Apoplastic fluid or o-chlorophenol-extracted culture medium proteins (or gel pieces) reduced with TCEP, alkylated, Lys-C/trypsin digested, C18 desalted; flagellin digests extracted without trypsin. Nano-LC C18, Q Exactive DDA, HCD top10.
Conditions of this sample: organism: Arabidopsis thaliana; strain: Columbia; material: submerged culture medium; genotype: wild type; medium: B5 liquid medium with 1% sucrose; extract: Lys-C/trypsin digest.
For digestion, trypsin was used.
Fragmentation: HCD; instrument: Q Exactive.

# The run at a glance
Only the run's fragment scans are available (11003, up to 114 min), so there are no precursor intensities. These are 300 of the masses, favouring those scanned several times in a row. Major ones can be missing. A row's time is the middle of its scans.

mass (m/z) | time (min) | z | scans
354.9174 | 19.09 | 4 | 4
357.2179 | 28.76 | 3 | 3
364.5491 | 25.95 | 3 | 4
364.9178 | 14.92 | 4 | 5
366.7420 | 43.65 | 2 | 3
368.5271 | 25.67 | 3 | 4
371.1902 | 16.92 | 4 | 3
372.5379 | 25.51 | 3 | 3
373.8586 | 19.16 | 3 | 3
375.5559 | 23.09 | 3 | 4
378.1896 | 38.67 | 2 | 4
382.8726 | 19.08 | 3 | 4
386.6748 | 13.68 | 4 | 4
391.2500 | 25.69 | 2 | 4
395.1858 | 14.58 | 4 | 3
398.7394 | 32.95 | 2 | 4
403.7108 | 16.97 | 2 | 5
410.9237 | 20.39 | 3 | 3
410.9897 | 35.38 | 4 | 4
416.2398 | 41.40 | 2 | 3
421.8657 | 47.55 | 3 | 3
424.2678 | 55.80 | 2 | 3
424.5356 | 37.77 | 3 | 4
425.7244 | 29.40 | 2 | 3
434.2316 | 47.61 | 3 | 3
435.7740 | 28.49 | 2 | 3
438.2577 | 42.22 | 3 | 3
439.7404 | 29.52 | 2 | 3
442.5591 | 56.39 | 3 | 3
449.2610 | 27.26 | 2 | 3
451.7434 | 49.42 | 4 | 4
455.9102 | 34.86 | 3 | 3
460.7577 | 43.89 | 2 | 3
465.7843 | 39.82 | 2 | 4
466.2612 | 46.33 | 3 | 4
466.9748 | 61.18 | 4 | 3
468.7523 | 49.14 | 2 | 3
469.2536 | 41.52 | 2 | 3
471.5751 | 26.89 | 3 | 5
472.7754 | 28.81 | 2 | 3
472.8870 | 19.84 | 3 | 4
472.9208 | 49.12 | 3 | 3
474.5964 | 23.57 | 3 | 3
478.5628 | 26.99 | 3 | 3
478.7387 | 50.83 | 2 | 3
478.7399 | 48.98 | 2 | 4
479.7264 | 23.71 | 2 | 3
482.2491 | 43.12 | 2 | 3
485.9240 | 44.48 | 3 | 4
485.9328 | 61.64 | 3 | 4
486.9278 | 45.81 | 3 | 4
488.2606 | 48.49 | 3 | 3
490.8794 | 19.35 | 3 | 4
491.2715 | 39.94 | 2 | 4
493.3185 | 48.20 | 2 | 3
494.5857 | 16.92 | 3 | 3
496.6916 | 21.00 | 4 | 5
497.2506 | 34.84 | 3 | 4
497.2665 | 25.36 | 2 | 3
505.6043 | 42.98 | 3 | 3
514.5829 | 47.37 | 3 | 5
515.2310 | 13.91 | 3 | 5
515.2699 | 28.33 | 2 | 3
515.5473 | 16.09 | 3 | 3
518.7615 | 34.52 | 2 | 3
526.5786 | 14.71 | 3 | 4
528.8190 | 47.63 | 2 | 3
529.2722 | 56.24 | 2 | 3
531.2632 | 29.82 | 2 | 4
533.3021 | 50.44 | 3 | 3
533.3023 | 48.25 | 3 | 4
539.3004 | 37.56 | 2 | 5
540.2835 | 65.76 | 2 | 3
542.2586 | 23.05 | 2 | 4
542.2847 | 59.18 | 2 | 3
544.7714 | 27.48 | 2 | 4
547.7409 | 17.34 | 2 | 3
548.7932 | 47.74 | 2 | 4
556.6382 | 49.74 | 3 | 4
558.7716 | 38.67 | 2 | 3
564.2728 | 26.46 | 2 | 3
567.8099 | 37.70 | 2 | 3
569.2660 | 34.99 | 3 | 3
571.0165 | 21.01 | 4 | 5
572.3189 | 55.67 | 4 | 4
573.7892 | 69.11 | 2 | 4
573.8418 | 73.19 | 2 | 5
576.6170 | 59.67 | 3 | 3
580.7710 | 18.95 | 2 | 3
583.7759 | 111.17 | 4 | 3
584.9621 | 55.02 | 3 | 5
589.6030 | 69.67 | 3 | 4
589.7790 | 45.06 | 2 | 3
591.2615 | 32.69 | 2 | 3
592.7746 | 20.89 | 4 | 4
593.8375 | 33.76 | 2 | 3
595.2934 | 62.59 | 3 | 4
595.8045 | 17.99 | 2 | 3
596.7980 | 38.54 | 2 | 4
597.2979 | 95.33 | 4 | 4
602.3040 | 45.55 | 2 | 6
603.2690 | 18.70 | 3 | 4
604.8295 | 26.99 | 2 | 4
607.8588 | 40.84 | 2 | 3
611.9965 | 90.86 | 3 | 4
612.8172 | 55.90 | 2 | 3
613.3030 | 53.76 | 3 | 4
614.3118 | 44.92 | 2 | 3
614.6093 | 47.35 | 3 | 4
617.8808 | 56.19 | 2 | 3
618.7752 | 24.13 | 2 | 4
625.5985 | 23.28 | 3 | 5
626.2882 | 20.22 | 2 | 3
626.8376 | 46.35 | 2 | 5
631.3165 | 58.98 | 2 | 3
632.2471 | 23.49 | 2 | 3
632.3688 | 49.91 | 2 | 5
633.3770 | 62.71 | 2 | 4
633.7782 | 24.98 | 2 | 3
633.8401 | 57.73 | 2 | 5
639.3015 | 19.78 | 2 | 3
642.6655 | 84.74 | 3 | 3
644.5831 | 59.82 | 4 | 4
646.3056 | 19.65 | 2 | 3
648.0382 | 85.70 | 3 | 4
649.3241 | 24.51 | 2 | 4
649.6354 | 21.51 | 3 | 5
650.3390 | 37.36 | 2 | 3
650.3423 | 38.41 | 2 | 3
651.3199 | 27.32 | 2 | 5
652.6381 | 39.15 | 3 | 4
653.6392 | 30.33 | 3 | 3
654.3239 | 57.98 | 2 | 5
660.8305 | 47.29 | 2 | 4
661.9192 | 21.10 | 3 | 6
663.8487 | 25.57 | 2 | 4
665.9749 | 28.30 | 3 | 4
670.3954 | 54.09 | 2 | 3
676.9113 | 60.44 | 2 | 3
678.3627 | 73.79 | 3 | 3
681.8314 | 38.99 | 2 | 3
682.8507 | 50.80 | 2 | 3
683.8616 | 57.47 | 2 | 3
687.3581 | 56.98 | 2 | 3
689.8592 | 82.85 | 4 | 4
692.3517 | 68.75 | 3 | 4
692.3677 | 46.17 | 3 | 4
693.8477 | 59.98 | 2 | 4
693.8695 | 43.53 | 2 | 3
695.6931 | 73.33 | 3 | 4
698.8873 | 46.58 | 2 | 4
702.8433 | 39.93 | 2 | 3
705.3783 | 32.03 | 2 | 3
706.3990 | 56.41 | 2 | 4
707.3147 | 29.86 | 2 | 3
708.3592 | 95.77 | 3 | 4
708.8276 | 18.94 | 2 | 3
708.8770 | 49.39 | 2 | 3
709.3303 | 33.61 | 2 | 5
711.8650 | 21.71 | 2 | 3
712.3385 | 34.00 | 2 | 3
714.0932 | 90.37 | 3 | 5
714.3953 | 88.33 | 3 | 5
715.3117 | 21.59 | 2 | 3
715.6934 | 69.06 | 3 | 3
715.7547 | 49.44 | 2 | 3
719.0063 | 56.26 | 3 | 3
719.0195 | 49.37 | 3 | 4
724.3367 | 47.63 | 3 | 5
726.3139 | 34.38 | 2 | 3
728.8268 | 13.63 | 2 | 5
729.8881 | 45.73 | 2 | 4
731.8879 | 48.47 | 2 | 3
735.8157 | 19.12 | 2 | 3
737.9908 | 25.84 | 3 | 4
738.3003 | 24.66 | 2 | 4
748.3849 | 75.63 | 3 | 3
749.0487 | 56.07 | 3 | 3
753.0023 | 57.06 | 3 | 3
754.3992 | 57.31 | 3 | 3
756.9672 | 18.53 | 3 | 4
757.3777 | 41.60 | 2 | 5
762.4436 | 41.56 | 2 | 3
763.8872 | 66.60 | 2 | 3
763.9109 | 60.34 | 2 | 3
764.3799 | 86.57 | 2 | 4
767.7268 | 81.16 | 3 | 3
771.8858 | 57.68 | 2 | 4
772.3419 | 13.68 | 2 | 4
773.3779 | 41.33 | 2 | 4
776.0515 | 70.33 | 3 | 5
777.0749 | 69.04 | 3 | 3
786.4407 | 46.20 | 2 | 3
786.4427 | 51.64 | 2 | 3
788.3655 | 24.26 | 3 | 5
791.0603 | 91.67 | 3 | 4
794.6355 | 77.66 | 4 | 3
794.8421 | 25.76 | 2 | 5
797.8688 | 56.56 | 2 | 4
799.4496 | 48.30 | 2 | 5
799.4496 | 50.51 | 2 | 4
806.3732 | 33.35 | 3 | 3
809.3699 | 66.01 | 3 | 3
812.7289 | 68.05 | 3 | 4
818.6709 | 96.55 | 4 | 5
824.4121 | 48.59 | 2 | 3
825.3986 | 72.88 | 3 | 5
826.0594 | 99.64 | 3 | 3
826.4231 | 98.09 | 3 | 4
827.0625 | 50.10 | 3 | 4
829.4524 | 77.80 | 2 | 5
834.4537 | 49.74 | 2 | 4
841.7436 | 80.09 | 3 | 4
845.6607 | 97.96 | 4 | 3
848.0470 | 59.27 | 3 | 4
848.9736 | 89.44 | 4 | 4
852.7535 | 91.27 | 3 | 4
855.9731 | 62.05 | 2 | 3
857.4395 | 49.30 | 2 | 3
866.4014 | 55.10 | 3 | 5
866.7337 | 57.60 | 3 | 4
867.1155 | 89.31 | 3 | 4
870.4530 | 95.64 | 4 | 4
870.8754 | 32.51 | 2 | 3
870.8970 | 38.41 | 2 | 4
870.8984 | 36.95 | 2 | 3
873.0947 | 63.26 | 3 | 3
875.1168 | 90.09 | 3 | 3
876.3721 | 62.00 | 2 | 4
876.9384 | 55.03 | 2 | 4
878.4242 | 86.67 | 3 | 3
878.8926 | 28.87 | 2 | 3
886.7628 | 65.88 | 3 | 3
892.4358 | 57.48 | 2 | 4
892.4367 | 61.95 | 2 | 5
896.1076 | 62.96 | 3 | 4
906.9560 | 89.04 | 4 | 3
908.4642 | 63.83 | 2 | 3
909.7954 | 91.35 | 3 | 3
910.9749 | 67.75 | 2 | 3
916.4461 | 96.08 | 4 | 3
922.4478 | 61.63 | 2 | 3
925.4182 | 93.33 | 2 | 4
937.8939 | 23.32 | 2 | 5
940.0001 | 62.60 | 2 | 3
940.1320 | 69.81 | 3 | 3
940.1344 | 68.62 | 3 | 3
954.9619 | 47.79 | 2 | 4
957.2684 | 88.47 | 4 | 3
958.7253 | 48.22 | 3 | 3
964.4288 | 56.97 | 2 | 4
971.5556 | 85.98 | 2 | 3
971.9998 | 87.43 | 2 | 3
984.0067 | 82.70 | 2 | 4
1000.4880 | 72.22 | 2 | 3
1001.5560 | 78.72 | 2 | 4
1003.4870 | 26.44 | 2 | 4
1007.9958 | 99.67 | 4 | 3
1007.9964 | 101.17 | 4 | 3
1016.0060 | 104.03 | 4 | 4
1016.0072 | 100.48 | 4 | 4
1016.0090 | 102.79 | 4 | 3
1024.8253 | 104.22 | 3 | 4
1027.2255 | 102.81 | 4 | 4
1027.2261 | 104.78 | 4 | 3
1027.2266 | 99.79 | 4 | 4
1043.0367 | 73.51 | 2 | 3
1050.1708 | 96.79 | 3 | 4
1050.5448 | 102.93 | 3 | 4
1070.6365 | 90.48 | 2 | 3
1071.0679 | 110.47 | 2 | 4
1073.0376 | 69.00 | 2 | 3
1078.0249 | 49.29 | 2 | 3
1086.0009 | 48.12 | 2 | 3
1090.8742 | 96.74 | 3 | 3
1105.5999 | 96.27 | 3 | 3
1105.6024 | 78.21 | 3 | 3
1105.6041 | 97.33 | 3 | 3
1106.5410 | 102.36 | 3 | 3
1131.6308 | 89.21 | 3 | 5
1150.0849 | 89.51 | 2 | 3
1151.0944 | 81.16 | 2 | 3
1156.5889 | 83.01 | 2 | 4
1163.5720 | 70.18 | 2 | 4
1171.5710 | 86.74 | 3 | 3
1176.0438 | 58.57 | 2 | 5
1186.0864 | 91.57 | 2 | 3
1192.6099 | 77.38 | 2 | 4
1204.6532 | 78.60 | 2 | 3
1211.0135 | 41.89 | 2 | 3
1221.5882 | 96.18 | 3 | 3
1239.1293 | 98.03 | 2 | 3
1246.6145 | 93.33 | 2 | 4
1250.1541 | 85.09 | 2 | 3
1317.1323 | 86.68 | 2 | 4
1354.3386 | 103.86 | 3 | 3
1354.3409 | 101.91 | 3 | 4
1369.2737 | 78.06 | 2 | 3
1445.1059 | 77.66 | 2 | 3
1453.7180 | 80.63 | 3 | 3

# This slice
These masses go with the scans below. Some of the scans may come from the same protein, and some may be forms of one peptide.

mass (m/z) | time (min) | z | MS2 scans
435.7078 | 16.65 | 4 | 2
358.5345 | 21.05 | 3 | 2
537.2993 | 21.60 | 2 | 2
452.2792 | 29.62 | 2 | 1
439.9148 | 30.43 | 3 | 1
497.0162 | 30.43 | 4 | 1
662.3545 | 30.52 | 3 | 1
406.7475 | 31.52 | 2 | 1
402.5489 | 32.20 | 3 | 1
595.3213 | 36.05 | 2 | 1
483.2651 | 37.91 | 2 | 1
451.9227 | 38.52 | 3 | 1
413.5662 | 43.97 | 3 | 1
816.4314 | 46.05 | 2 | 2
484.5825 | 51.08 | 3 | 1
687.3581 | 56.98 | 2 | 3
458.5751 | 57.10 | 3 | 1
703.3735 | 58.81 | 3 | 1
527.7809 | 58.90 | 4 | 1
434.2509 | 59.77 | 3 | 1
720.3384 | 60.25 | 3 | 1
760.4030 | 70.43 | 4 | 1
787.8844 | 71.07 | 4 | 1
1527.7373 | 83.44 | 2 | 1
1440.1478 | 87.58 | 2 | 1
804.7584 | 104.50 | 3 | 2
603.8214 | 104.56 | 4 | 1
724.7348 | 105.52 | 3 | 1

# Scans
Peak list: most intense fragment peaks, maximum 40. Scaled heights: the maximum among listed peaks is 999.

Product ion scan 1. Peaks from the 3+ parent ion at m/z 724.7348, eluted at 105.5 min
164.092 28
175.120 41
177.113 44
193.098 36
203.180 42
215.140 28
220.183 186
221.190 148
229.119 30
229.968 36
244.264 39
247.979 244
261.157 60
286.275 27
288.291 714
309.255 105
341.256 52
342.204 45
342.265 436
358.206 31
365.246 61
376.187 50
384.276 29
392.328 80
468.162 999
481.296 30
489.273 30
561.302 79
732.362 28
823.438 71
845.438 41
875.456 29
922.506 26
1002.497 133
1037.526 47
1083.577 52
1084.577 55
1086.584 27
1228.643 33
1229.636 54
Ions assigned:
- y2, 261.16
- b8, 875.46
Matches: {"DGLTFLDLIVIQIENLNNK": 0.60, "VELYAIRHTGEMASRIGIR": 0.10}
Source protein: UTP--glucose-1-phosphate uridylyltransferase 2 (UGP2, Q9M9P3, Arabidopsis thaliana) (or a close relative), if the peptide is right

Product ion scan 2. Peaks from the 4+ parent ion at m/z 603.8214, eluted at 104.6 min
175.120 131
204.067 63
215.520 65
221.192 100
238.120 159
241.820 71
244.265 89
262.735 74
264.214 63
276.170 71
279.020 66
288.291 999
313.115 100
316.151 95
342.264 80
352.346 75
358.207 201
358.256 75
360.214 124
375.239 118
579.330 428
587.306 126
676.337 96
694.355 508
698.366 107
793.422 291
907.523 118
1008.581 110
Ions assigned:
- y1, 175.12
- y2, 276.17
- internal SDL, 316.15
- y3-NH3, 358.21
- y3, 375.24
- y5, 579.33
- b6, 587.31
- y6-H2O, 676.34
- y6, 694.36
- y7, 793.42
Matches: {"ASSDLLLVQSDLYTLVDGFVTR": 0.90}
Source protein: UTP--glucose-1-phosphate uridylyltransferase 2 (UGP2, Q9M9P3, Arabidopsis thaliana)

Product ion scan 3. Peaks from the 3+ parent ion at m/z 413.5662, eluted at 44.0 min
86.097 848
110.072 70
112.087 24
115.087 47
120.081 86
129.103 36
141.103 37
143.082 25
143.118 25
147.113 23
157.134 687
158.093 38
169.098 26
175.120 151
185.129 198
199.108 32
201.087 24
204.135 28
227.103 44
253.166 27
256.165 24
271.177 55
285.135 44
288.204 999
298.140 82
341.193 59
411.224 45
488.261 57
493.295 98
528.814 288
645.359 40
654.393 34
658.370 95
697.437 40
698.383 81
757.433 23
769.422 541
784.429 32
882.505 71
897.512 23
Ions assigned:
- immonium L/I, 86.10
- immonium H, 110.07
- immonium F, 120.08
- y1-H2O, 129.10
- a2, 141.10
- y1, 147.11
- b2, 169.10
- y2, 204.14
- b3, 298.14
- y3, 341.19
- internal PEAL, 411.22
- y4, 488.26
- y6, 658.37
- y7, 757.43
Matches: {"APEALVGLFHGK": 0.99}
Source protein: NADP-dependent alkenal double bond reductase P2 (P2, Q39173, Arabidopsis thaliana) (or a close relative)

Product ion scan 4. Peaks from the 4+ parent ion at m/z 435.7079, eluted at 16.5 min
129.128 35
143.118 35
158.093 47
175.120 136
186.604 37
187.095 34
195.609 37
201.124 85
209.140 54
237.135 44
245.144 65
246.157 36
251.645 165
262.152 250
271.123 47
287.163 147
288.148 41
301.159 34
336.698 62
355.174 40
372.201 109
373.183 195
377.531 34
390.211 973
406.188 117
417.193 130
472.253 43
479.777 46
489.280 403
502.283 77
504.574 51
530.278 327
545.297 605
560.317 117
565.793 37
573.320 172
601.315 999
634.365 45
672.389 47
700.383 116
Ions assigned:
- y1-NH3, 158.09
- y1, 175.12
- a2, 201.12
- y2, 246.16
- y9+++, 377.53
- y3, 406.19
- y12+++, 504.57
- y9++, 565.79
Matches: {"DIHDEPRKDDIC[+57.0215]AR": 0.90}
Source protein: hypothetical protein (At1g23205, A0A654EDD7, Arabidopsis thaliana)

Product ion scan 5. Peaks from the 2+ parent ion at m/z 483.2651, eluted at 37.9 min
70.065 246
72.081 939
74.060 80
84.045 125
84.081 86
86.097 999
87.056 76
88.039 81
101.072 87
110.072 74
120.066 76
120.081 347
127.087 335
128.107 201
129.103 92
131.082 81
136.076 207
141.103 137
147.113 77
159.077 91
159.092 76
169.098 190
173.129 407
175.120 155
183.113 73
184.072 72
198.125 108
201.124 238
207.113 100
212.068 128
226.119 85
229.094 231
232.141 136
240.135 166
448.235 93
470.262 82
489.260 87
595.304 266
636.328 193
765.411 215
Ions assigned:
- immonium V, 72.08
- immonium T, 74.06
- immonium L/I, 86.10
- immonium F, 120.08
- internal TG-CO, 131.08
- internal TG, 159.08
- a2, 173.13
- y1, 175.12
- b2-H2O, 183.11
- b2, 201.12
- b3-H2O, 240.14
- y3, 448.24
- y4, 595.30
- y6, 765.41
Matches: {"VTGLFLC[+57.0215]R": 0.98}
Source protein: Putative cysteine-rich receptor-like protein kinase 9 (CRK9, O65469, Arabidopsis thaliana) (or a close relative)

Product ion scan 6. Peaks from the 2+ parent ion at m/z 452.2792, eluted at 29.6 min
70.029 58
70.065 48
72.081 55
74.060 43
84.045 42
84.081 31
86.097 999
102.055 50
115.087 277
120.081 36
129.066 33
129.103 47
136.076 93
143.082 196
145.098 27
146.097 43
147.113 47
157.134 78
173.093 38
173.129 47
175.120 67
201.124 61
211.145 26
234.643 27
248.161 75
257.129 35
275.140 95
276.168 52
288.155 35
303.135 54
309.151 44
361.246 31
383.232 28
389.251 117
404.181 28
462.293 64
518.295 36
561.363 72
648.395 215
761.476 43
Ions assigned:
- immonium V, 72.08
- immonium T, 74.06
- immonium K-NH3, 84.08
- immonium L/I, 86.10
- a2, 115.09
- y1-H2O, 129.10
- b2, 143.08
- y1, 147.11
- internal IS-CO, 173.13
- internal IS, 201.12
- y2, 248.16
- internal SVT, 288.16
- y3, 361.25
- y4, 462.29
- y5, 561.36
- y6, 648.40
- y7, 761.48
Matches: {"AAISVTLTK": 0.99}
Source protein: hypothetical protein (At1g23205, A0A654EDD7, Arabidopsis thaliana)

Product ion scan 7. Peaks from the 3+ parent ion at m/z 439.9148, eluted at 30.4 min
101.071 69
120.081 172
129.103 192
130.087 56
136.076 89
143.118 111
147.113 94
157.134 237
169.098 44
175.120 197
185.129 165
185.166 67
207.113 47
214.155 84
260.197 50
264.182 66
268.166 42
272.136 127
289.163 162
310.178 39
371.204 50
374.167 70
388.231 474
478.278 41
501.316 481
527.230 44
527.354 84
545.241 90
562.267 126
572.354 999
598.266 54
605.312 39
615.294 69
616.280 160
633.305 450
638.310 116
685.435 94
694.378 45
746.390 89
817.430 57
Ions assigned:
- internal AL-CO, 157.13
- y1, 175.12
- internal AL, 185.13
- y2-NH3, 272.14
- y2, 289.16
- y3-NH3, 371.20
- internal TSNA, 374.17
- y3, 388.23
- y4, 501.32
- b5-NH3, 545.24
- b5, 562.27
- y5, 572.35
- a6, 605.31
- b6-H2O, 615.29
- b6-NH3, 616.28
- b6, 633.31
- y6, 685.44
- b7, 746.39
- b8, 817.43
Matches: {"KMTSNALALVNR": 0.99}
Source protein: hypothetical protein (At1g23205, A0A654EDD7, Arabidopsis thaliana)

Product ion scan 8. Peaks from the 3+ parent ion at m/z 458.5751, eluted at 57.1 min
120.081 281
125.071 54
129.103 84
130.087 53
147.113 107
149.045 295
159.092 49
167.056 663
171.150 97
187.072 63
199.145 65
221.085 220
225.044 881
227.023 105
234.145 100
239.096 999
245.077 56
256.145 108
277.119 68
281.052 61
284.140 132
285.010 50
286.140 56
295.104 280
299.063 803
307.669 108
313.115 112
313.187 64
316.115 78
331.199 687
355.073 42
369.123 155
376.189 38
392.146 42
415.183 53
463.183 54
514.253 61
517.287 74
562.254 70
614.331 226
Ions assigned:
- immonium F, 120.08
- y1-H2O, 129.10
- y1-NH3, 130.09
- y1, 147.11
- immonium W, 159.09
- a2, 171.15
- b2, 199.15
- y2, 234.15
- internal VAD, 286.14
- y5++, 307.67
- y3-H2O, 313.19
- internal ADE, 316.12
- y3, 331.20
- internal EFV, 376.19
- internal DEF, 392.15
- internal VADE, 415.18
- internal ADEF, 463.18
- b5, 514.25
- y5, 614.33
Matches: {"VVADEFVPWPSK": 0.99}
Source protein: UTP--glucose-1-phosphate uridylyltransferase 2 (UGP2, Q9M9P3, Arabidopsis thaliana) (or a close relative)

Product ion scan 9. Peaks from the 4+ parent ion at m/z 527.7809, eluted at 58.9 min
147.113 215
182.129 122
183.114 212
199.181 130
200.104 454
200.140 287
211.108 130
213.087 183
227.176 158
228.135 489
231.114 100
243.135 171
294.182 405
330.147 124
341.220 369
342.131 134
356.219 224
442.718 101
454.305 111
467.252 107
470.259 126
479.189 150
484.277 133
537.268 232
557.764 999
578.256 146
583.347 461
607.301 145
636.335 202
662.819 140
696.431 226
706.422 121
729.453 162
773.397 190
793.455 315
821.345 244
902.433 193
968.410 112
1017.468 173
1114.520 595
Ions assigned:
- y1, 147.11
- internal LL-CO, 199.18
- internal AQ, 200.10
- a2, 200.14
- b2-NH3, 211.11
- internal PD, 213.09
- internal LL, 227.18
- b2, 228.14
- internal LE, 243.14
- y2, 294.18
- b3, 341.22
- internal PDE, 342.13
- internal LLE, 356.22
- y7-H2O++, 442.72
- b4, 454.31
- internal PDEH, 479.19
- internal QLLE, 484.28
- y4, 537.27
- y9++, 557.76
- internal PDEHV, 578.26
- b5, 583.35
- y10++, 607.30
- y5, 636.34
- y11-NH3++, 662.82
- b6, 696.43
- y6, 773.40
- y7, 902.43
- y8, 1017.47
- y9, 1114.52
Matches: {"VQLLEIAQVPDEHVNEFK": 0.99}
Source protein: UTP--glucose-1-phosphate uridylyltransferase 2 (UGP2, Q9M9P3, Arabidopsis thaliana) (or a close relative)

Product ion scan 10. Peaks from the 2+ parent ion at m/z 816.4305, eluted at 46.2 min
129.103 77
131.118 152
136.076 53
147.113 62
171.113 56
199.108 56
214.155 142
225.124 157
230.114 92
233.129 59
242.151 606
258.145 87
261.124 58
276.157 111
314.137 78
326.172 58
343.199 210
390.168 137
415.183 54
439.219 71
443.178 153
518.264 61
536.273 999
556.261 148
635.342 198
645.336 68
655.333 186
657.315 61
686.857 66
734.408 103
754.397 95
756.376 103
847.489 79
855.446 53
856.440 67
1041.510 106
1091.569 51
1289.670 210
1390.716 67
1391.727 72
Ions assigned:
- y1-H2O, 129.10
- immonium Y, 136.08
- y1, 147.11
- internal TP-CO, 171.11
- internal TP, 199.11
- a2, 214.16
- b2-NH3, 225.12
- internal QT, 230.11
- internal PY-CO, 233.13
- b2, 242.15
- y2-H2O, 258.15
- internal PY, 261.12
- y2, 276.16
- internal PTD, 314.14
- b3-NH3, 326.17
- b3, 343.20
- internal PYE, 390.17
- internal TPTD, 415.18
- y3, 439.22
- internal PTDE, 443.18
- y4-H2O, 518.26
- y4, 536.27
- internal PTDEI, 556.26
- y5, 635.34
- y11++, 645.34
- internal PTDEIV, 655.33
- y12-H2O++, 686.86
- y6, 734.41
- y7, 847.49
- y9, 1091.57
- y11, 1289.67
- y12, 1390.72
- y12 13C, 1391.73
Matches: {"IQTPTDEIVVPYEK": 0.99}
Source protein: UTP--glucose-1-phosphate uridylyltransferase 2 (UGP2, Q9M9P3, Arabidopsis thaliana)

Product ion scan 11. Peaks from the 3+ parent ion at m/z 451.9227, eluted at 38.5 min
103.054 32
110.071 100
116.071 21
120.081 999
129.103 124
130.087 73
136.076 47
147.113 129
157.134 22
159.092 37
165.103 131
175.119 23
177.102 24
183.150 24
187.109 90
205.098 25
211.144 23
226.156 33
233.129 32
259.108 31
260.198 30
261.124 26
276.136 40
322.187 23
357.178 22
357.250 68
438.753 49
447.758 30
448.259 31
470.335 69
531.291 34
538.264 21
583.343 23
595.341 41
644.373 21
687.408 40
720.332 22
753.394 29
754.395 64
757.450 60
Ions assigned:
- immonium H, 110.07
- immonium F, 120.08
- y1-H2O, 129.10
- y1-NH3, 130.09
- y1, 147.11
- internal LP-CO, 183.15
- internal LP, 211.14
- b2-NH3, 259.11
- y2, 260.20
- b2, 276.14
- internal ALH, 322.19
- y3, 357.25
- y8-H2O++, 438.75
- y8++, 447.76
- y8++ 13C, 448.26
- y4, 470.34
- y11-NH3++, 595.34
- y7, 757.45
Matches: {"FQALHTADLPIK": 0.99}
Source protein: Phage tail protein (PSPTO_0578, Q88A19, Pseudomonas syringae)

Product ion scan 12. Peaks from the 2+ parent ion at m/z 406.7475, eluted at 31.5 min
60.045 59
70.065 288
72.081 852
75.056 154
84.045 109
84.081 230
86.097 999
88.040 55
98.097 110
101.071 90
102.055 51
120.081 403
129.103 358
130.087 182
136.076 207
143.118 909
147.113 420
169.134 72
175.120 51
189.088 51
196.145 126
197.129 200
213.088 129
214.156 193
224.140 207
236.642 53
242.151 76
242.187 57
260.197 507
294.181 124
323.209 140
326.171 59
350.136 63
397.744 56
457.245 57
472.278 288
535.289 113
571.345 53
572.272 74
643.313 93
Ions assigned:
- immonium P, 70.07
- immonium V, 72.08
- immonium Q-NH3, 84.05
- immonium K-NH3, 84.08
- immonium L/I, 86.10
- immonium D, 88.04
- a1, 101.07
- y1-H2O, 129.10
- y1-NH3, 130.09
- y1, 147.11
- internal VP-CO, 169.13
- internal VP, 197.13
- internal PD, 213.09
- a2, 214.16
- b2-H2O, 224.14
- y4++, 236.64
- b2, 242.15
- y2-H2O, 242.19
- y2, 260.20
- b3-H2O, 323.21
- internal PDI, 326.17
- p-H2O++, 397.74
- y4, 472.28
- b5-H2O, 535.29
- y5, 571.35
Matches: {"QLVPDIK": 0.98}
Source protein: Hydroxyacylglutathione hydrolase cytoplasmic (GLX2-2, O24496, Arabidopsis thaliana)

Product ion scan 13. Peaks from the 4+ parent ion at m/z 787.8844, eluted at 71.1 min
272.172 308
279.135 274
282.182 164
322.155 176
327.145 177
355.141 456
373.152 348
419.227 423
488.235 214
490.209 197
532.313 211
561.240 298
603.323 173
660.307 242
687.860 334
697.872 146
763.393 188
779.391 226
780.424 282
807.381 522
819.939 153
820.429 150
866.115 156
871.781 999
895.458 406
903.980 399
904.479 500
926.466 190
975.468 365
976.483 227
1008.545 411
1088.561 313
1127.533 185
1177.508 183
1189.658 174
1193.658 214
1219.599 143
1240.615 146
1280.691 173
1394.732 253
Ions assigned:
- internal PAL, 282.18
- b3-H2O, 355.14
- b3, 373.15
- y4, 419.23
- y5, 532.31
- y13++, 697.87
- y14++, 763.39
- y7, 780.42
- y15++, 819.94
- y25+++, 871.78
- y8, 895.46
- y17++, 903.98
- y17++ 13C, 904.48
- y9, 1008.55
- b11-H2O, 1177.51
- y11, 1193.66
- y12, 1280.69
- y13, 1394.73
Matches: {"EGWYPPGHGDVFPALMNSGKLDTFLSQGK": 0.90}
Source protein: UTP--glucose-1-phosphate uridylyltransferase 2 (UGP2, Q9M9P3, Arabidopsis thaliana)

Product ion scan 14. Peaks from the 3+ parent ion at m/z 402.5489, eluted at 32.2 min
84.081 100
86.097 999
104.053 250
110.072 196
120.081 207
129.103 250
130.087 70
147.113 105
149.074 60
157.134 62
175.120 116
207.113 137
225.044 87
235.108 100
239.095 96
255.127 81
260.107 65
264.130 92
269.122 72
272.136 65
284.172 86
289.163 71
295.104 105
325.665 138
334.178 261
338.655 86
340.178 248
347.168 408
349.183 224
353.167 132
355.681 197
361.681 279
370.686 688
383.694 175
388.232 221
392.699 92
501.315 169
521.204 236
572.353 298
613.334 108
Against scan 7, this peptide measures about 112.10 Da lighter. Recurring here: scan 7's y1, y2, y3, y4 and y5. Moved by the same mass: scan 7's b6 to 521.20 (b5 here).
Ions assigned:
- immonium L/I, 86.10
- immonium M, 104.05
- y1, 175.12
- y2-NH3, 272.14
- y2, 289.16
- y3, 388.23
- y4, 501.32
- b5, 521.20
- y5, 572.35
Matches: {"M[+15.9949]TSNALALVNR": 0.99}
Source protein: hypothetical protein (At1g23205, A0A654EDD7, Arabidopsis thaliana)

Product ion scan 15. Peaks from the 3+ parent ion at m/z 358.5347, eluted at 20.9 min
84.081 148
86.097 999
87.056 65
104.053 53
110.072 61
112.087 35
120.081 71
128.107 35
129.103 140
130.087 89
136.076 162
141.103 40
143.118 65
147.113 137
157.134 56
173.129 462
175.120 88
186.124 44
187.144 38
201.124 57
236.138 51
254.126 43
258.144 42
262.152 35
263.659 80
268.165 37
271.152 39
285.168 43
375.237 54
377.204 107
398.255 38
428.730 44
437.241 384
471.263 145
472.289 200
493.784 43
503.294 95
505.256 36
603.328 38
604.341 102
Ions assigned:
- immonium L/I, 86.10
- immonium N, 87.06
- immonium M, 104.05
- immonium R-NH3, 112.09
- a2, 173.13
- y1, 175.12
- b2, 201.12
- b4++, 236.14
- y2, 262.15
- internal NR, 271.15
- y3, 375.24
- y7-NH3++, 428.73
- y7++, 437.24
- y4, 472.29
- y8++, 493.78
- y5, 603.33
Matches: {"SINRMPLSR": 0.99}
Source protein: Putative cysteine-rich receptor-like protein kinase 9 (CRK9, O65469, Arabidopsis thaliana)

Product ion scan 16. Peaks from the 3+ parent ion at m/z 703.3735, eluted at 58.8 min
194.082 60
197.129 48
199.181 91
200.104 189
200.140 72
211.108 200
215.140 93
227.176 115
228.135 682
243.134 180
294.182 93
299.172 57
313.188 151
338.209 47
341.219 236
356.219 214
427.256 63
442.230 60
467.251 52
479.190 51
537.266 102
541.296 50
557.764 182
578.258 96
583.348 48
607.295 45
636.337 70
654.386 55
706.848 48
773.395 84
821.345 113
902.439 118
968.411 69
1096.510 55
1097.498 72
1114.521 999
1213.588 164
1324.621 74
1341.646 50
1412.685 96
The same neutral mass as scan 9, at another charge and at about the same time. Recurring here: that scan's y2, y4, y5, y6, y7, y9, y9++ and y10++.
Ions assigned:
- internal VP, 197.13
- internal LL-CO, 199.18
- internal AQ, 200.10
- a2, 200.14
- b2-NH3, 211.11
- internal LE-CO, 215.14
- internal LL, 227.18
- b2, 228.14
- internal LE, 243.13
- y2, 294.18
- internal AQV, 299.17
- internal IAQ, 313.19
- internal LLE-H2O, 338.21
- b3, 341.22
- internal LLE, 356.22
- internal LEIA, 427.26
- internal EIAQ, 442.23
- internal PDEH, 479.19
- y4, 537.27
- y9++, 557.76
- internal PDEHV, 578.26
- b5, 583.35
- y10++, 607.30
- y5, 636.34
- y12++, 706.85
- y6, 773.40
- y7, 902.44
- y9-H2O, 1096.51
- y9-NH3, 1097.50
- y9, 1114.52
- y10, 1213.59
- y11-NH3, 1324.62
- y11, 1341.65
- y12, 1412.69
Matches: {"VQLLEIAQVPDEHVNEFK": 0.99}
Source protein: UTP--glucose-1-phosphate uridylyltransferase 2 (UGP2, Q9M9P3, Arabidopsis thaliana) (or a close relative)

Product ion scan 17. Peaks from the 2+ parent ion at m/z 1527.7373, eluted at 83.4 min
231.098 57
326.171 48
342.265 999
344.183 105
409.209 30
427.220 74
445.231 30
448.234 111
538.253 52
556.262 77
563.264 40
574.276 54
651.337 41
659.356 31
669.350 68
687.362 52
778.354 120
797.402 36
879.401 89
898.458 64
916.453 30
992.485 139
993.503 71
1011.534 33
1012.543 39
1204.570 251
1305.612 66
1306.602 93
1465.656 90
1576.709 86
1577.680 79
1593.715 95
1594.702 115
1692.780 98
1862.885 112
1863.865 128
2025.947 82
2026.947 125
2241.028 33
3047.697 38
Ions assigned:
- b2, 231.10
- b3-H2O, 326.17
- b3, 344.18
- b4-H2O, 427.22
- b4, 445.23
- y3, 448.23
- b5-H2O, 556.26
- y4, 563.26
- b5, 574.28
- b6-H2O, 669.35
- b6, 687.36
- y6, 778.35
- b7-H2O, 797.40
- y7, 879.40
- b8-H2O, 898.46
- b8, 916.45
- y8, 992.49
- b9-H2O, 1011.53
- b9-H2O 13C, 1012.54
- y10, 1204.57
- y11, 1305.61
- y12, 1465.66
- y13, 1593.72
- y14, 1692.78
- y16, 1862.89
- y17, 2025.95
- y17 13C, 2026.95
Matches: {"TELTELQTLYGLVQC[+57.0215]TPDLTSQDC[+57.0215]LR": 0.99}
Source protein: Putative cysteine-rich receptor-like protein kinase 9 (CRK9, O65469, Arabidopsis thaliana)

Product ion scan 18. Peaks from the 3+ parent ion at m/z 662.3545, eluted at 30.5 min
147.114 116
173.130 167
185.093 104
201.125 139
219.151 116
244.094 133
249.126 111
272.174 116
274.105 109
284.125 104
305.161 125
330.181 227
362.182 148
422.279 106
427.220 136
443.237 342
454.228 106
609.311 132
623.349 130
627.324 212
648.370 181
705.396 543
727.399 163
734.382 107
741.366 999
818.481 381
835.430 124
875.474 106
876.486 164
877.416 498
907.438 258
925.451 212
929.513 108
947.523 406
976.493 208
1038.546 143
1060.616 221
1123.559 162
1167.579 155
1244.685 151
Ions assigned:
- y1, 147.11
- internal SI-CO, 173.13
- internal PS, 185.09
- internal SI, 201.13
- internal GPE, 284.13
- b6-H2O++, 305.16
- b7-H2O++, 362.18
- y3, 422.28
- internal PSIE, 427.22
- b4, 443.24
- b9-H2O++, 454.23
- b6-H2O, 609.31
- b6, 627.32
- y5, 648.37
- y6, 705.40
- b7, 741.37
- y7, 818.48
- b9-H2O, 907.44
- b9, 925.45
- y8-H2O, 929.51
- y8, 947.52
- b10, 1038.55
- y9, 1060.62
- b11, 1167.58
- y11, 1244.69
Matches: {"ARTNPSNPSIELGPEFKK": 0.99}
Source protein: UTP--glucose-1-phosphate uridylyltransferase 2 (UGP2, Q9M9P3, Arabidopsis thaliana)

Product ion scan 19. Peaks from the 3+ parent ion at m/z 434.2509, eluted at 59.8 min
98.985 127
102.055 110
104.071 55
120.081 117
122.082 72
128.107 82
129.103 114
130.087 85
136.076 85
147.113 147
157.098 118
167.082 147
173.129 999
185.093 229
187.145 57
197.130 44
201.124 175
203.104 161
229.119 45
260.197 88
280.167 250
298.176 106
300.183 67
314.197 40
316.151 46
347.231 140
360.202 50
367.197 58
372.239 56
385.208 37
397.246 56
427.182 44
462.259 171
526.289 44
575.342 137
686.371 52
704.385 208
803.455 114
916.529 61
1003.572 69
Ions assigned:
- immonium E, 102.06
- y1-H2O, 129.10
- y1-NH3, 130.09
- y1, 147.11
- internal PS-CO, 157.10
- internal PS-H2O, 167.08
- a2, 173.13
- internal PS, 185.09
- b2, 201.12
- internal VE, 229.12
- y2, 260.20
- b3-H2O, 280.17
- b3, 298.18
- internal LDS, 316.15
- y3, 347.23
- b4-H2O, 367.20
- b4, 385.21
- internal PSIV, 397.25
- y4, 462.26
- internal PSIVE, 526.29
- y5, 575.34
- y6-H2O, 686.37
- y6, 704.39
- y7, 803.46
- y9, 1003.57
Matches: {"SIPSIVELDSLK": 0.99}
Source protein: UTP--glucose-1-phosphate uridylyltransferase 2 (UGP2, Q9M9P3, Arabidopsis thaliana) (or a close relative)

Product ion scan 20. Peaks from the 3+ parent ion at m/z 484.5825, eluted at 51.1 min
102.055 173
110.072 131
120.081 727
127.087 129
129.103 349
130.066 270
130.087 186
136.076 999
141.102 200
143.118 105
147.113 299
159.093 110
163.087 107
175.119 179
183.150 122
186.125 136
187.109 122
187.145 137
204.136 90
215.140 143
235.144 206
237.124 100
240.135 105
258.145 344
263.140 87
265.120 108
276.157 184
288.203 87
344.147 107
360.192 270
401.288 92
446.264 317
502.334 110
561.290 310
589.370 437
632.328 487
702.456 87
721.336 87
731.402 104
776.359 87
Ions assigned:
- immonium E, 102.06
- y1-H2O, 129.10
- y1-NH3, 130.09
- immonium Y, 136.08
- y1, 147.11
- a2, 187.15
- b2, 215.14
- internal YV-CO, 235.14
- internal TY-CO, 237.12
- y2-H2O, 258.15
- internal YV, 263.14
- internal TY, 265.12
- y2, 276.16
- internal VED, 344.15
- b3-H2O, 360.19
- y4, 446.26
- y5, 561.29
- y6, 632.33
- b6, 721.34
- y7, 731.40
Matches: {"ITYVEDVADGLEK": 0.99}
Source protein: NADP-dependent alkenal double bond reductase P2 (P2, Q39173, Arabidopsis thaliana) (or a close relative)

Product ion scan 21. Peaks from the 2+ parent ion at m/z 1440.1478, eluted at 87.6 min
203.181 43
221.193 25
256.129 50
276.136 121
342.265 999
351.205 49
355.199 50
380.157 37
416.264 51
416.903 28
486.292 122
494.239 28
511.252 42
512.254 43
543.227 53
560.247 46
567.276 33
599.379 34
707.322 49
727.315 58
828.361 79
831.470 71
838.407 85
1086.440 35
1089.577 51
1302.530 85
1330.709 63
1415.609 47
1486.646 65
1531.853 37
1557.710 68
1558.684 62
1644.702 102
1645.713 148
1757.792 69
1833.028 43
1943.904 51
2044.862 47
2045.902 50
Ions assigned:
- b2, 276.14
- y3, 351.21
- y5, 567.28
- b6, 707.32
- y6, 727.32
- y7, 828.36
- y9, 1086.44
- y11, 1302.53
- y12, 1415.61
- y13, 1486.65
- y14, 1557.71
- y15, 1644.70
- y15 13C, 1645.71
- y16, 1757.79
- y17, 1943.90
Matches: {"FQMSNVQTWLSAALTDEETC[+57.0215]TDGFK": 0.99}
Source protein: hypothetical protein (At1g23205, A0A654EDD7, Arabidopsis thaliana)

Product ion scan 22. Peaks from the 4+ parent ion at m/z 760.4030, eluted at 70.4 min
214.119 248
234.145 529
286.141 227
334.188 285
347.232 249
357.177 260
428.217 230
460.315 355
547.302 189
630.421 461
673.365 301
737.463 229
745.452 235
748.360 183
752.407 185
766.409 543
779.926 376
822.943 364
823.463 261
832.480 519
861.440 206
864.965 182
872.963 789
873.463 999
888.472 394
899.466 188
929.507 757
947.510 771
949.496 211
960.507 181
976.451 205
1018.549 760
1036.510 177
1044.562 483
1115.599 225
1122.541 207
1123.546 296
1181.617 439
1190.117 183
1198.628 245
Ions assigned:
- b2, 214.12
- y2, 234.15
- internal DGI, 286.14
- internal PVH, 334.19
- y3, 347.23
- y4, 460.32
- b5, 547.30
- y6, 630.42
- y7, 745.45
- b15++, 779.93
- y8, 832.48
- b16++, 872.96
- b16++ 13C, 873.46
- b17++, 929.51
- y9, 947.51
- y10, 1018.55
- y11, 1181.62
- y22++, 1190.12
Matches: {"NVPVHIGGTLIRDGEWLYADSDGILISK": 0.99}
Source protein: Putative 4-hydroxy-4-methyl-2-oxoglutarate aldolase 3 (At5g56260, Q9FH13, Arabidopsis thaliana)

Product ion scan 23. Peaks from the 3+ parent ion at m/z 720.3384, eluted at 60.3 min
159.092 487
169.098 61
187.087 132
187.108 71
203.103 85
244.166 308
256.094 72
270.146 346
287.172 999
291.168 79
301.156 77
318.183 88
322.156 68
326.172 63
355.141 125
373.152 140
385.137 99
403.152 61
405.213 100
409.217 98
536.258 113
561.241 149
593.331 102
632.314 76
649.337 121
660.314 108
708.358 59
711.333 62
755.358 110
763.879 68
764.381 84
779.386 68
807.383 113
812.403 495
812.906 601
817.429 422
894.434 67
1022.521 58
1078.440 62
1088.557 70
Against scan 13, this peptide measures about 989.52 Da lighter. Shared peaks include scan 13's b3. Moved by the same mass, divided by the ion's charge: that scan's y12 to 291.17 (y3 here), y13 to 405.21 (y4 here), y17++ to 409.22 (y8++ here).
Ions assigned:
- immonium W, 159.09
- y2-NH3, 187.11
- y3, 291.17
- b3-H2O, 355.14
- b3, 373.15
- y4, 405.21
- y8++, 409.22
- y5, 536.26
- internal PPGHGD, 561.24
- y6-NH3, 632.31
- y6, 649.34
- y15++, 763.88
- y15++ 13C, 764.38
- y16++, 812.40
- y16++ 13C, 812.91
- y8, 817.43
- b10-H2O, 1078.44
Matches: {"EGWYPPGHGDVFPALMNSGK": 0.90}
Source protein: UTP--glucose-1-phosphate uridylyltransferase 2 (UGP2, Q9M9P3, Arabidopsis thaliana)

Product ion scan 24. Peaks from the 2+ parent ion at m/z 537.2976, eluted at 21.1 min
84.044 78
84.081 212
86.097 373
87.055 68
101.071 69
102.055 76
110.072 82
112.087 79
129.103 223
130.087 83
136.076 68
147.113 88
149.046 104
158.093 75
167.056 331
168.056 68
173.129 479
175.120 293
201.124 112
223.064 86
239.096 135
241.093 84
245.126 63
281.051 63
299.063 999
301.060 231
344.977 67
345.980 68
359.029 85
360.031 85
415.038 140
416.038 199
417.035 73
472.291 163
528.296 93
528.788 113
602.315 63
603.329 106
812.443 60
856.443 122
The same neutral mass as scan 15, at another charge and at about the same time. The peaks in common include that scan's b2, y1, y4 and y5.
Ions assigned:
- immonium L/I, 86.10
- immonium N, 87.06
- immonium R-NH3, 112.09
- y1-NH3, 158.09
- a2, 173.13
- y1, 175.12
- b2, 201.12
- y2-NH3, 245.13
- y4, 472.29
- p-H2O++, 528.30
- p-NH3++, 528.79
- b5, 602.32
- y5, 603.33
- b7, 812.44
- y7-NH3, 856.44
Matches: {"SINRMPLSR": 0.99}
Source protein: Putative cysteine-rich receptor-like protein kinase 9 (CRK9, O65469, Arabidopsis thaliana)

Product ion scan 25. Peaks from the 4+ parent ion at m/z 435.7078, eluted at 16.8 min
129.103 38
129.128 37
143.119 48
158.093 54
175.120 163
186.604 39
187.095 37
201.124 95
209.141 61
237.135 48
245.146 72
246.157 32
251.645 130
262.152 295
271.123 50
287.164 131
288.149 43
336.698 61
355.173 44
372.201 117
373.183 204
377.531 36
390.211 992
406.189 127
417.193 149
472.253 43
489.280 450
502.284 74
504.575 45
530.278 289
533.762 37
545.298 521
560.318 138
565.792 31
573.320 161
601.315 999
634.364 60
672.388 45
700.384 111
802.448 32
Same precursor as scan 4 and at about the same time. The peaks in common include that scan's y1, y2, y3, y9++, y9+++ and y12+++.
Ions assigned:
- y1-NH3, 158.09
- y1, 175.12
- a2, 201.12
- y2, 246.16
- y9+++, 377.53
- y3, 406.19
- y12+++, 504.58
- y9++, 565.79
Matches: {"DIHDEPRKDDIC[+57.0215]AR": 0.90}
Source protein: hypothetical protein (At1g23205, A0A654EDD7, Arabidopsis thaliana)

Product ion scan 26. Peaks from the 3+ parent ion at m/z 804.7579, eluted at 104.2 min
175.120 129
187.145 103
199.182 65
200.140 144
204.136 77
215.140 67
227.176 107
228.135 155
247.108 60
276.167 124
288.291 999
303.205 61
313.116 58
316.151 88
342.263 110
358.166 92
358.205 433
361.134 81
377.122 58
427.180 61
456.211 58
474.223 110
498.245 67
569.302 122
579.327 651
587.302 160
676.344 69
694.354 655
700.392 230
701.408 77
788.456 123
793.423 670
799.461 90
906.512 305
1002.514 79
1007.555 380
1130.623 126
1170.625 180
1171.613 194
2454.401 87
The same neutral mass as scan 2, at another charge and at about the same time. The peaks in common include that scan's b6, y1, y2, y5, y6 and y7.
Ions assigned:
- y1, 175.12
- internal TL-CO, 187.15
- internal LL-CO, 199.18
- internal VQ-CO, 200.14
- internal TL, 215.14
- internal LL, 227.18
- internal VQ, 228.14
- y2, 276.17
- internal SDL, 316.15
- y3-NH3, 358.21
- b4, 361.13
- b5-H2O, 456.21
- b5, 474.22
- b6-H2O, 569.30
- y5, 579.33
- b6, 587.30
- y6-H2O, 676.34
- y6, 694.35
- b7, 700.39
- y7, 793.42
- b8, 799.46
- y8, 906.51
- y9, 1007.56
- y10, 1170.63
Matches: {"ASSDLLLVQSDLYTLVDGFVTR": 0.99}
Source protein: UTP--glucose-1-phosphate uridylyltransferase 2 (UGP2, Q9M9P3, Arabidopsis thaliana)

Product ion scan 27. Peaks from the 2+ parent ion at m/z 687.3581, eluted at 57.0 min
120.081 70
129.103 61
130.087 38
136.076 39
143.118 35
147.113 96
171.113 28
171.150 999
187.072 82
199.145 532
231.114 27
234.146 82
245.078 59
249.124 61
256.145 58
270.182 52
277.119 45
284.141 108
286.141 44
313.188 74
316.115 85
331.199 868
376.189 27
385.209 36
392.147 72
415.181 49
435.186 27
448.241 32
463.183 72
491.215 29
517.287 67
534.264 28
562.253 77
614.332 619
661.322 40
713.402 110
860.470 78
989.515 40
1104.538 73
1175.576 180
Same neutral mass as scan 8, at another charge and at about the same time. Recurring here: that scan's b2, y1, y2, y3 and y5.
Ions assigned:
- immonium F, 120.08
- y1-H2O, 129.10
- y1-NH3, 130.09
- internal VA-CO, 143.12
- y1, 147.11
- internal VA, 171.11
- a2, 171.15
- internal AD, 187.07
- b2, 199.15
- y2, 234.15
- internal DE, 245.08
- internal EF-CO, 249.12
- internal PW-CO, 256.15
- b3, 270.18
- internal EF, 277.12
- internal PW, 284.14
- internal VAD, 286.14
- y3-H2O, 313.19
- internal ADE, 316.12
- y3, 331.20
- internal EFV, 376.19
- b4, 385.21
- internal DEF, 392.15
- internal VADE, 415.18
- internal ADEF, 463.18
- internal DEFV, 491.22
- y5, 614.33
- b6, 661.32
- y6, 713.40
- y7, 860.47
- y8, 989.52
- y9, 1104.54
- y10, 1175.58
Matches: {"VVADEFVPWPSK": 0.99}
Source protein: UTP--glucose-1-phosphate uridylyltransferase 2 (UGP2, Q9M9P3, Arabidopsis thaliana) (or a close relative)

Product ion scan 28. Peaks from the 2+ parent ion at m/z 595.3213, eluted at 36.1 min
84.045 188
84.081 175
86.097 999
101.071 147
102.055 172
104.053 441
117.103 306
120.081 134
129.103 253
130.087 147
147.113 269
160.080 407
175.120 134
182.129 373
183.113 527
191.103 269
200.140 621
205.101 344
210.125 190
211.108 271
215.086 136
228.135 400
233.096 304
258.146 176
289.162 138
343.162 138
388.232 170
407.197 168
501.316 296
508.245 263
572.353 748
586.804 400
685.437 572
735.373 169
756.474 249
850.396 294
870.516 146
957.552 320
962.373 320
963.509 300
Relative to scan 14, the neutral mass is about 16.00 Da lighter. The peaks in common include scan 14's y1, y2, y3, y4 and y5.
Ions assigned:
- immonium L/I, 86.10
- immonium M, 104.05
- y1, 175.12
- a2, 205.10
- b2-H2O, 215.09
- b2, 233.10
- y2, 289.16
- y3, 388.23
- y4, 501.32
- y5, 572.35
- p-NH3++, 586.80
- y6, 685.44
- y7, 756.47
- y8, 870.52
- y9, 957.55
Matches: {"MTSNALALVNR": 0.99}
Source protein: hypothetical protein (At1g23205, A0A654EDD7, Arabidopsis thaliana)

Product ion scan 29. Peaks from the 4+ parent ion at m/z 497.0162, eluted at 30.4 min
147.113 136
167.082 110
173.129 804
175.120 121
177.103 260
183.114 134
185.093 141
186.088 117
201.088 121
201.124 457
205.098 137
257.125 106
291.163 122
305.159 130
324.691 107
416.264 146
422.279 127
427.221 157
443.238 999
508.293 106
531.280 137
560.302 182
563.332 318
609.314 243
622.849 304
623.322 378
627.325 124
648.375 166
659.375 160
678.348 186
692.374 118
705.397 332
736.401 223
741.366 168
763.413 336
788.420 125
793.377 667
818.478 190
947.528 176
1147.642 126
Same neutral mass as scan 18, at another charge and at about the same time. Shared peaks include scan 18's b6, b7, y1, y3, y5, y6, y7 and y8.
Ions assigned:
- y1, 147.11
- b6-H2O++, 305.16
- y5++, 324.69
- y3, 422.28
- internal PSIE, 427.22
- b4, 443.24
- b6-H2O, 609.31
- y11++, 622.85
- b6, 627.33
- y5, 648.38
- y6, 705.40
- b7, 741.37
- y7, 818.48
- y8, 947.53
- y10, 1147.64
Matches: {"ARTNPSNPSIELGPEFKK": 0.99}
Source protein: UTP--glucose-1-phosphate uridylyltransferase 2 (UGP2, Q9M9P3, Arabidopsis thaliana)

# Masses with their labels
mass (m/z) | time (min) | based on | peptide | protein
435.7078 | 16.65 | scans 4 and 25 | DIHDEPRKDDIC[+57.0215]AR | hypothetical protein (A0A654EDD7)
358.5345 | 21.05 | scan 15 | SINRMPLSR | CRK9
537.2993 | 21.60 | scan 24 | SINRMPLSR | CRK9
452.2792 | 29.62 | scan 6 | AAISVTLTK | hypothetical protein (A0A654EDD7)
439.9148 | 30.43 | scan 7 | KMTSNALALVNR | hypothetical protein (A0A654EDD7)
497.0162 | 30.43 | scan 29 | ARTNPSNPSIELGPEFKK | UGP2
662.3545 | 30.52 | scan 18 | ARTNPSNPSIELGPEFKK | UGP2
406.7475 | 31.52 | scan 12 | QLVPDIK | GLX2-2
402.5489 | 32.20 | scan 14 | M[+15.9949]TSNALALVNR | hypothetical protein (A0A654EDD7)
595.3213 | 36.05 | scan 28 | MTSNALALVNR | hypothetical protein (A0A654EDD7)
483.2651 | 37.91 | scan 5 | VTGLFLC[+57.0215]R | CRK9 (or a close relative)
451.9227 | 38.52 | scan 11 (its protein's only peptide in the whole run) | FQALHTADLPIK | Phage tail protein (Q88A19) (rests on one peptide)
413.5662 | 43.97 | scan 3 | APEALVGLFHGK | P2 (or a close relative)
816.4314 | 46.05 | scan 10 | IQTPTDEIVVPYEK | UGP2
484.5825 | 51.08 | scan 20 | ITYVEDVADGLEK | P2 (or a close relative)
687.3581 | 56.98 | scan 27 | VVADEFVPWPSK | UGP2 (or a close relative)
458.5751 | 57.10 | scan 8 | VVADEFVPWPSK | UGP2 (or a close relative)
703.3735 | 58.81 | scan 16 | VQLLEIAQVPDEHVNEFK | UGP2 (or a close relative)
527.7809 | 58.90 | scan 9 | VQLLEIAQVPDEHVNEFK | UGP2 (or a close relative)
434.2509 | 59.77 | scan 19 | SIPSIVELDSLK | UGP2 (or a close relative)
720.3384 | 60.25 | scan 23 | EGWYPPGHGDVFPALMNSGK | UGP2
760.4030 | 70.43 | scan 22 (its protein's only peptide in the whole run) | NVPVHIGGTLIRDGEWLYADSDGILISK | At5g56260 (rests on one peptide)
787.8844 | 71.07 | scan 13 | EGWYPPGHGDVFPALMNSGKLDTFLSQGK | UGP2
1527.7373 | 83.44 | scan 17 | TELTELQTLYGLVQC[+57.0215]TPDLTSQDC[+57.0215]LR | CRK9
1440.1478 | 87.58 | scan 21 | FQMSNVQTWLSAALTDEETC[+57.0215]TDGFK | hypothetical protein (A0A654EDD7)
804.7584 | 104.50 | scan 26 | ASSDLLLVQSDLYTLVDGFVTR | UGP2
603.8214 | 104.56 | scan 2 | ASSDLLLVQSDLYTLVDGFVTR | UGP2
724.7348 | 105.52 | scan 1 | DGLTFLDLIVIQIENLNNK (uncertain) | UGP2 (or a close relative), if the peptide is right

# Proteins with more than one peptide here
- Scans 2, 8, 9, 10, 13, 16, 18, 19, 23, 26, 27 and 29: 8 peptides of UTP--glucose-1-phosphate uridylyltransferase 2 (UGP2, Q9M9P3, Arabidopsis thaliana). These scans cover residues 49-62, 168-179, 185-213, 267-284, 361-382, 385-402 and 412-423 of its 469 residues. 3 of the peptides could also come from a close relative. Scan 1 may belong here too.
- Scans 3 and 20: 2 peptides of NADP-dependent alkenal double bond reductase P2 (P2, Q39173, Arabidopsis thaliana). These scans cover residues 307-331 of its 343 residues. Each could also come from a close relative.
- Scans 4, 6, 7, 14, 21, 25 and 28: 5 peptides of hypothetical protein (At1g23205, A0A654EDD7, Arabidopsis thaliana). These scans cover residues 68-76, 143-181 and 187-198 of its 205 residues.
- Scans 5, 15, 17 and 24: 3 peptides of Putative cysteine-rich receptor-like protein kinase 9 (CRK9, O65469, Arabidopsis thaliana). These scans cover residues 79-86, 187-212 and 217-225 of its 265 residues. 1 of the peptides could also come from a close relative.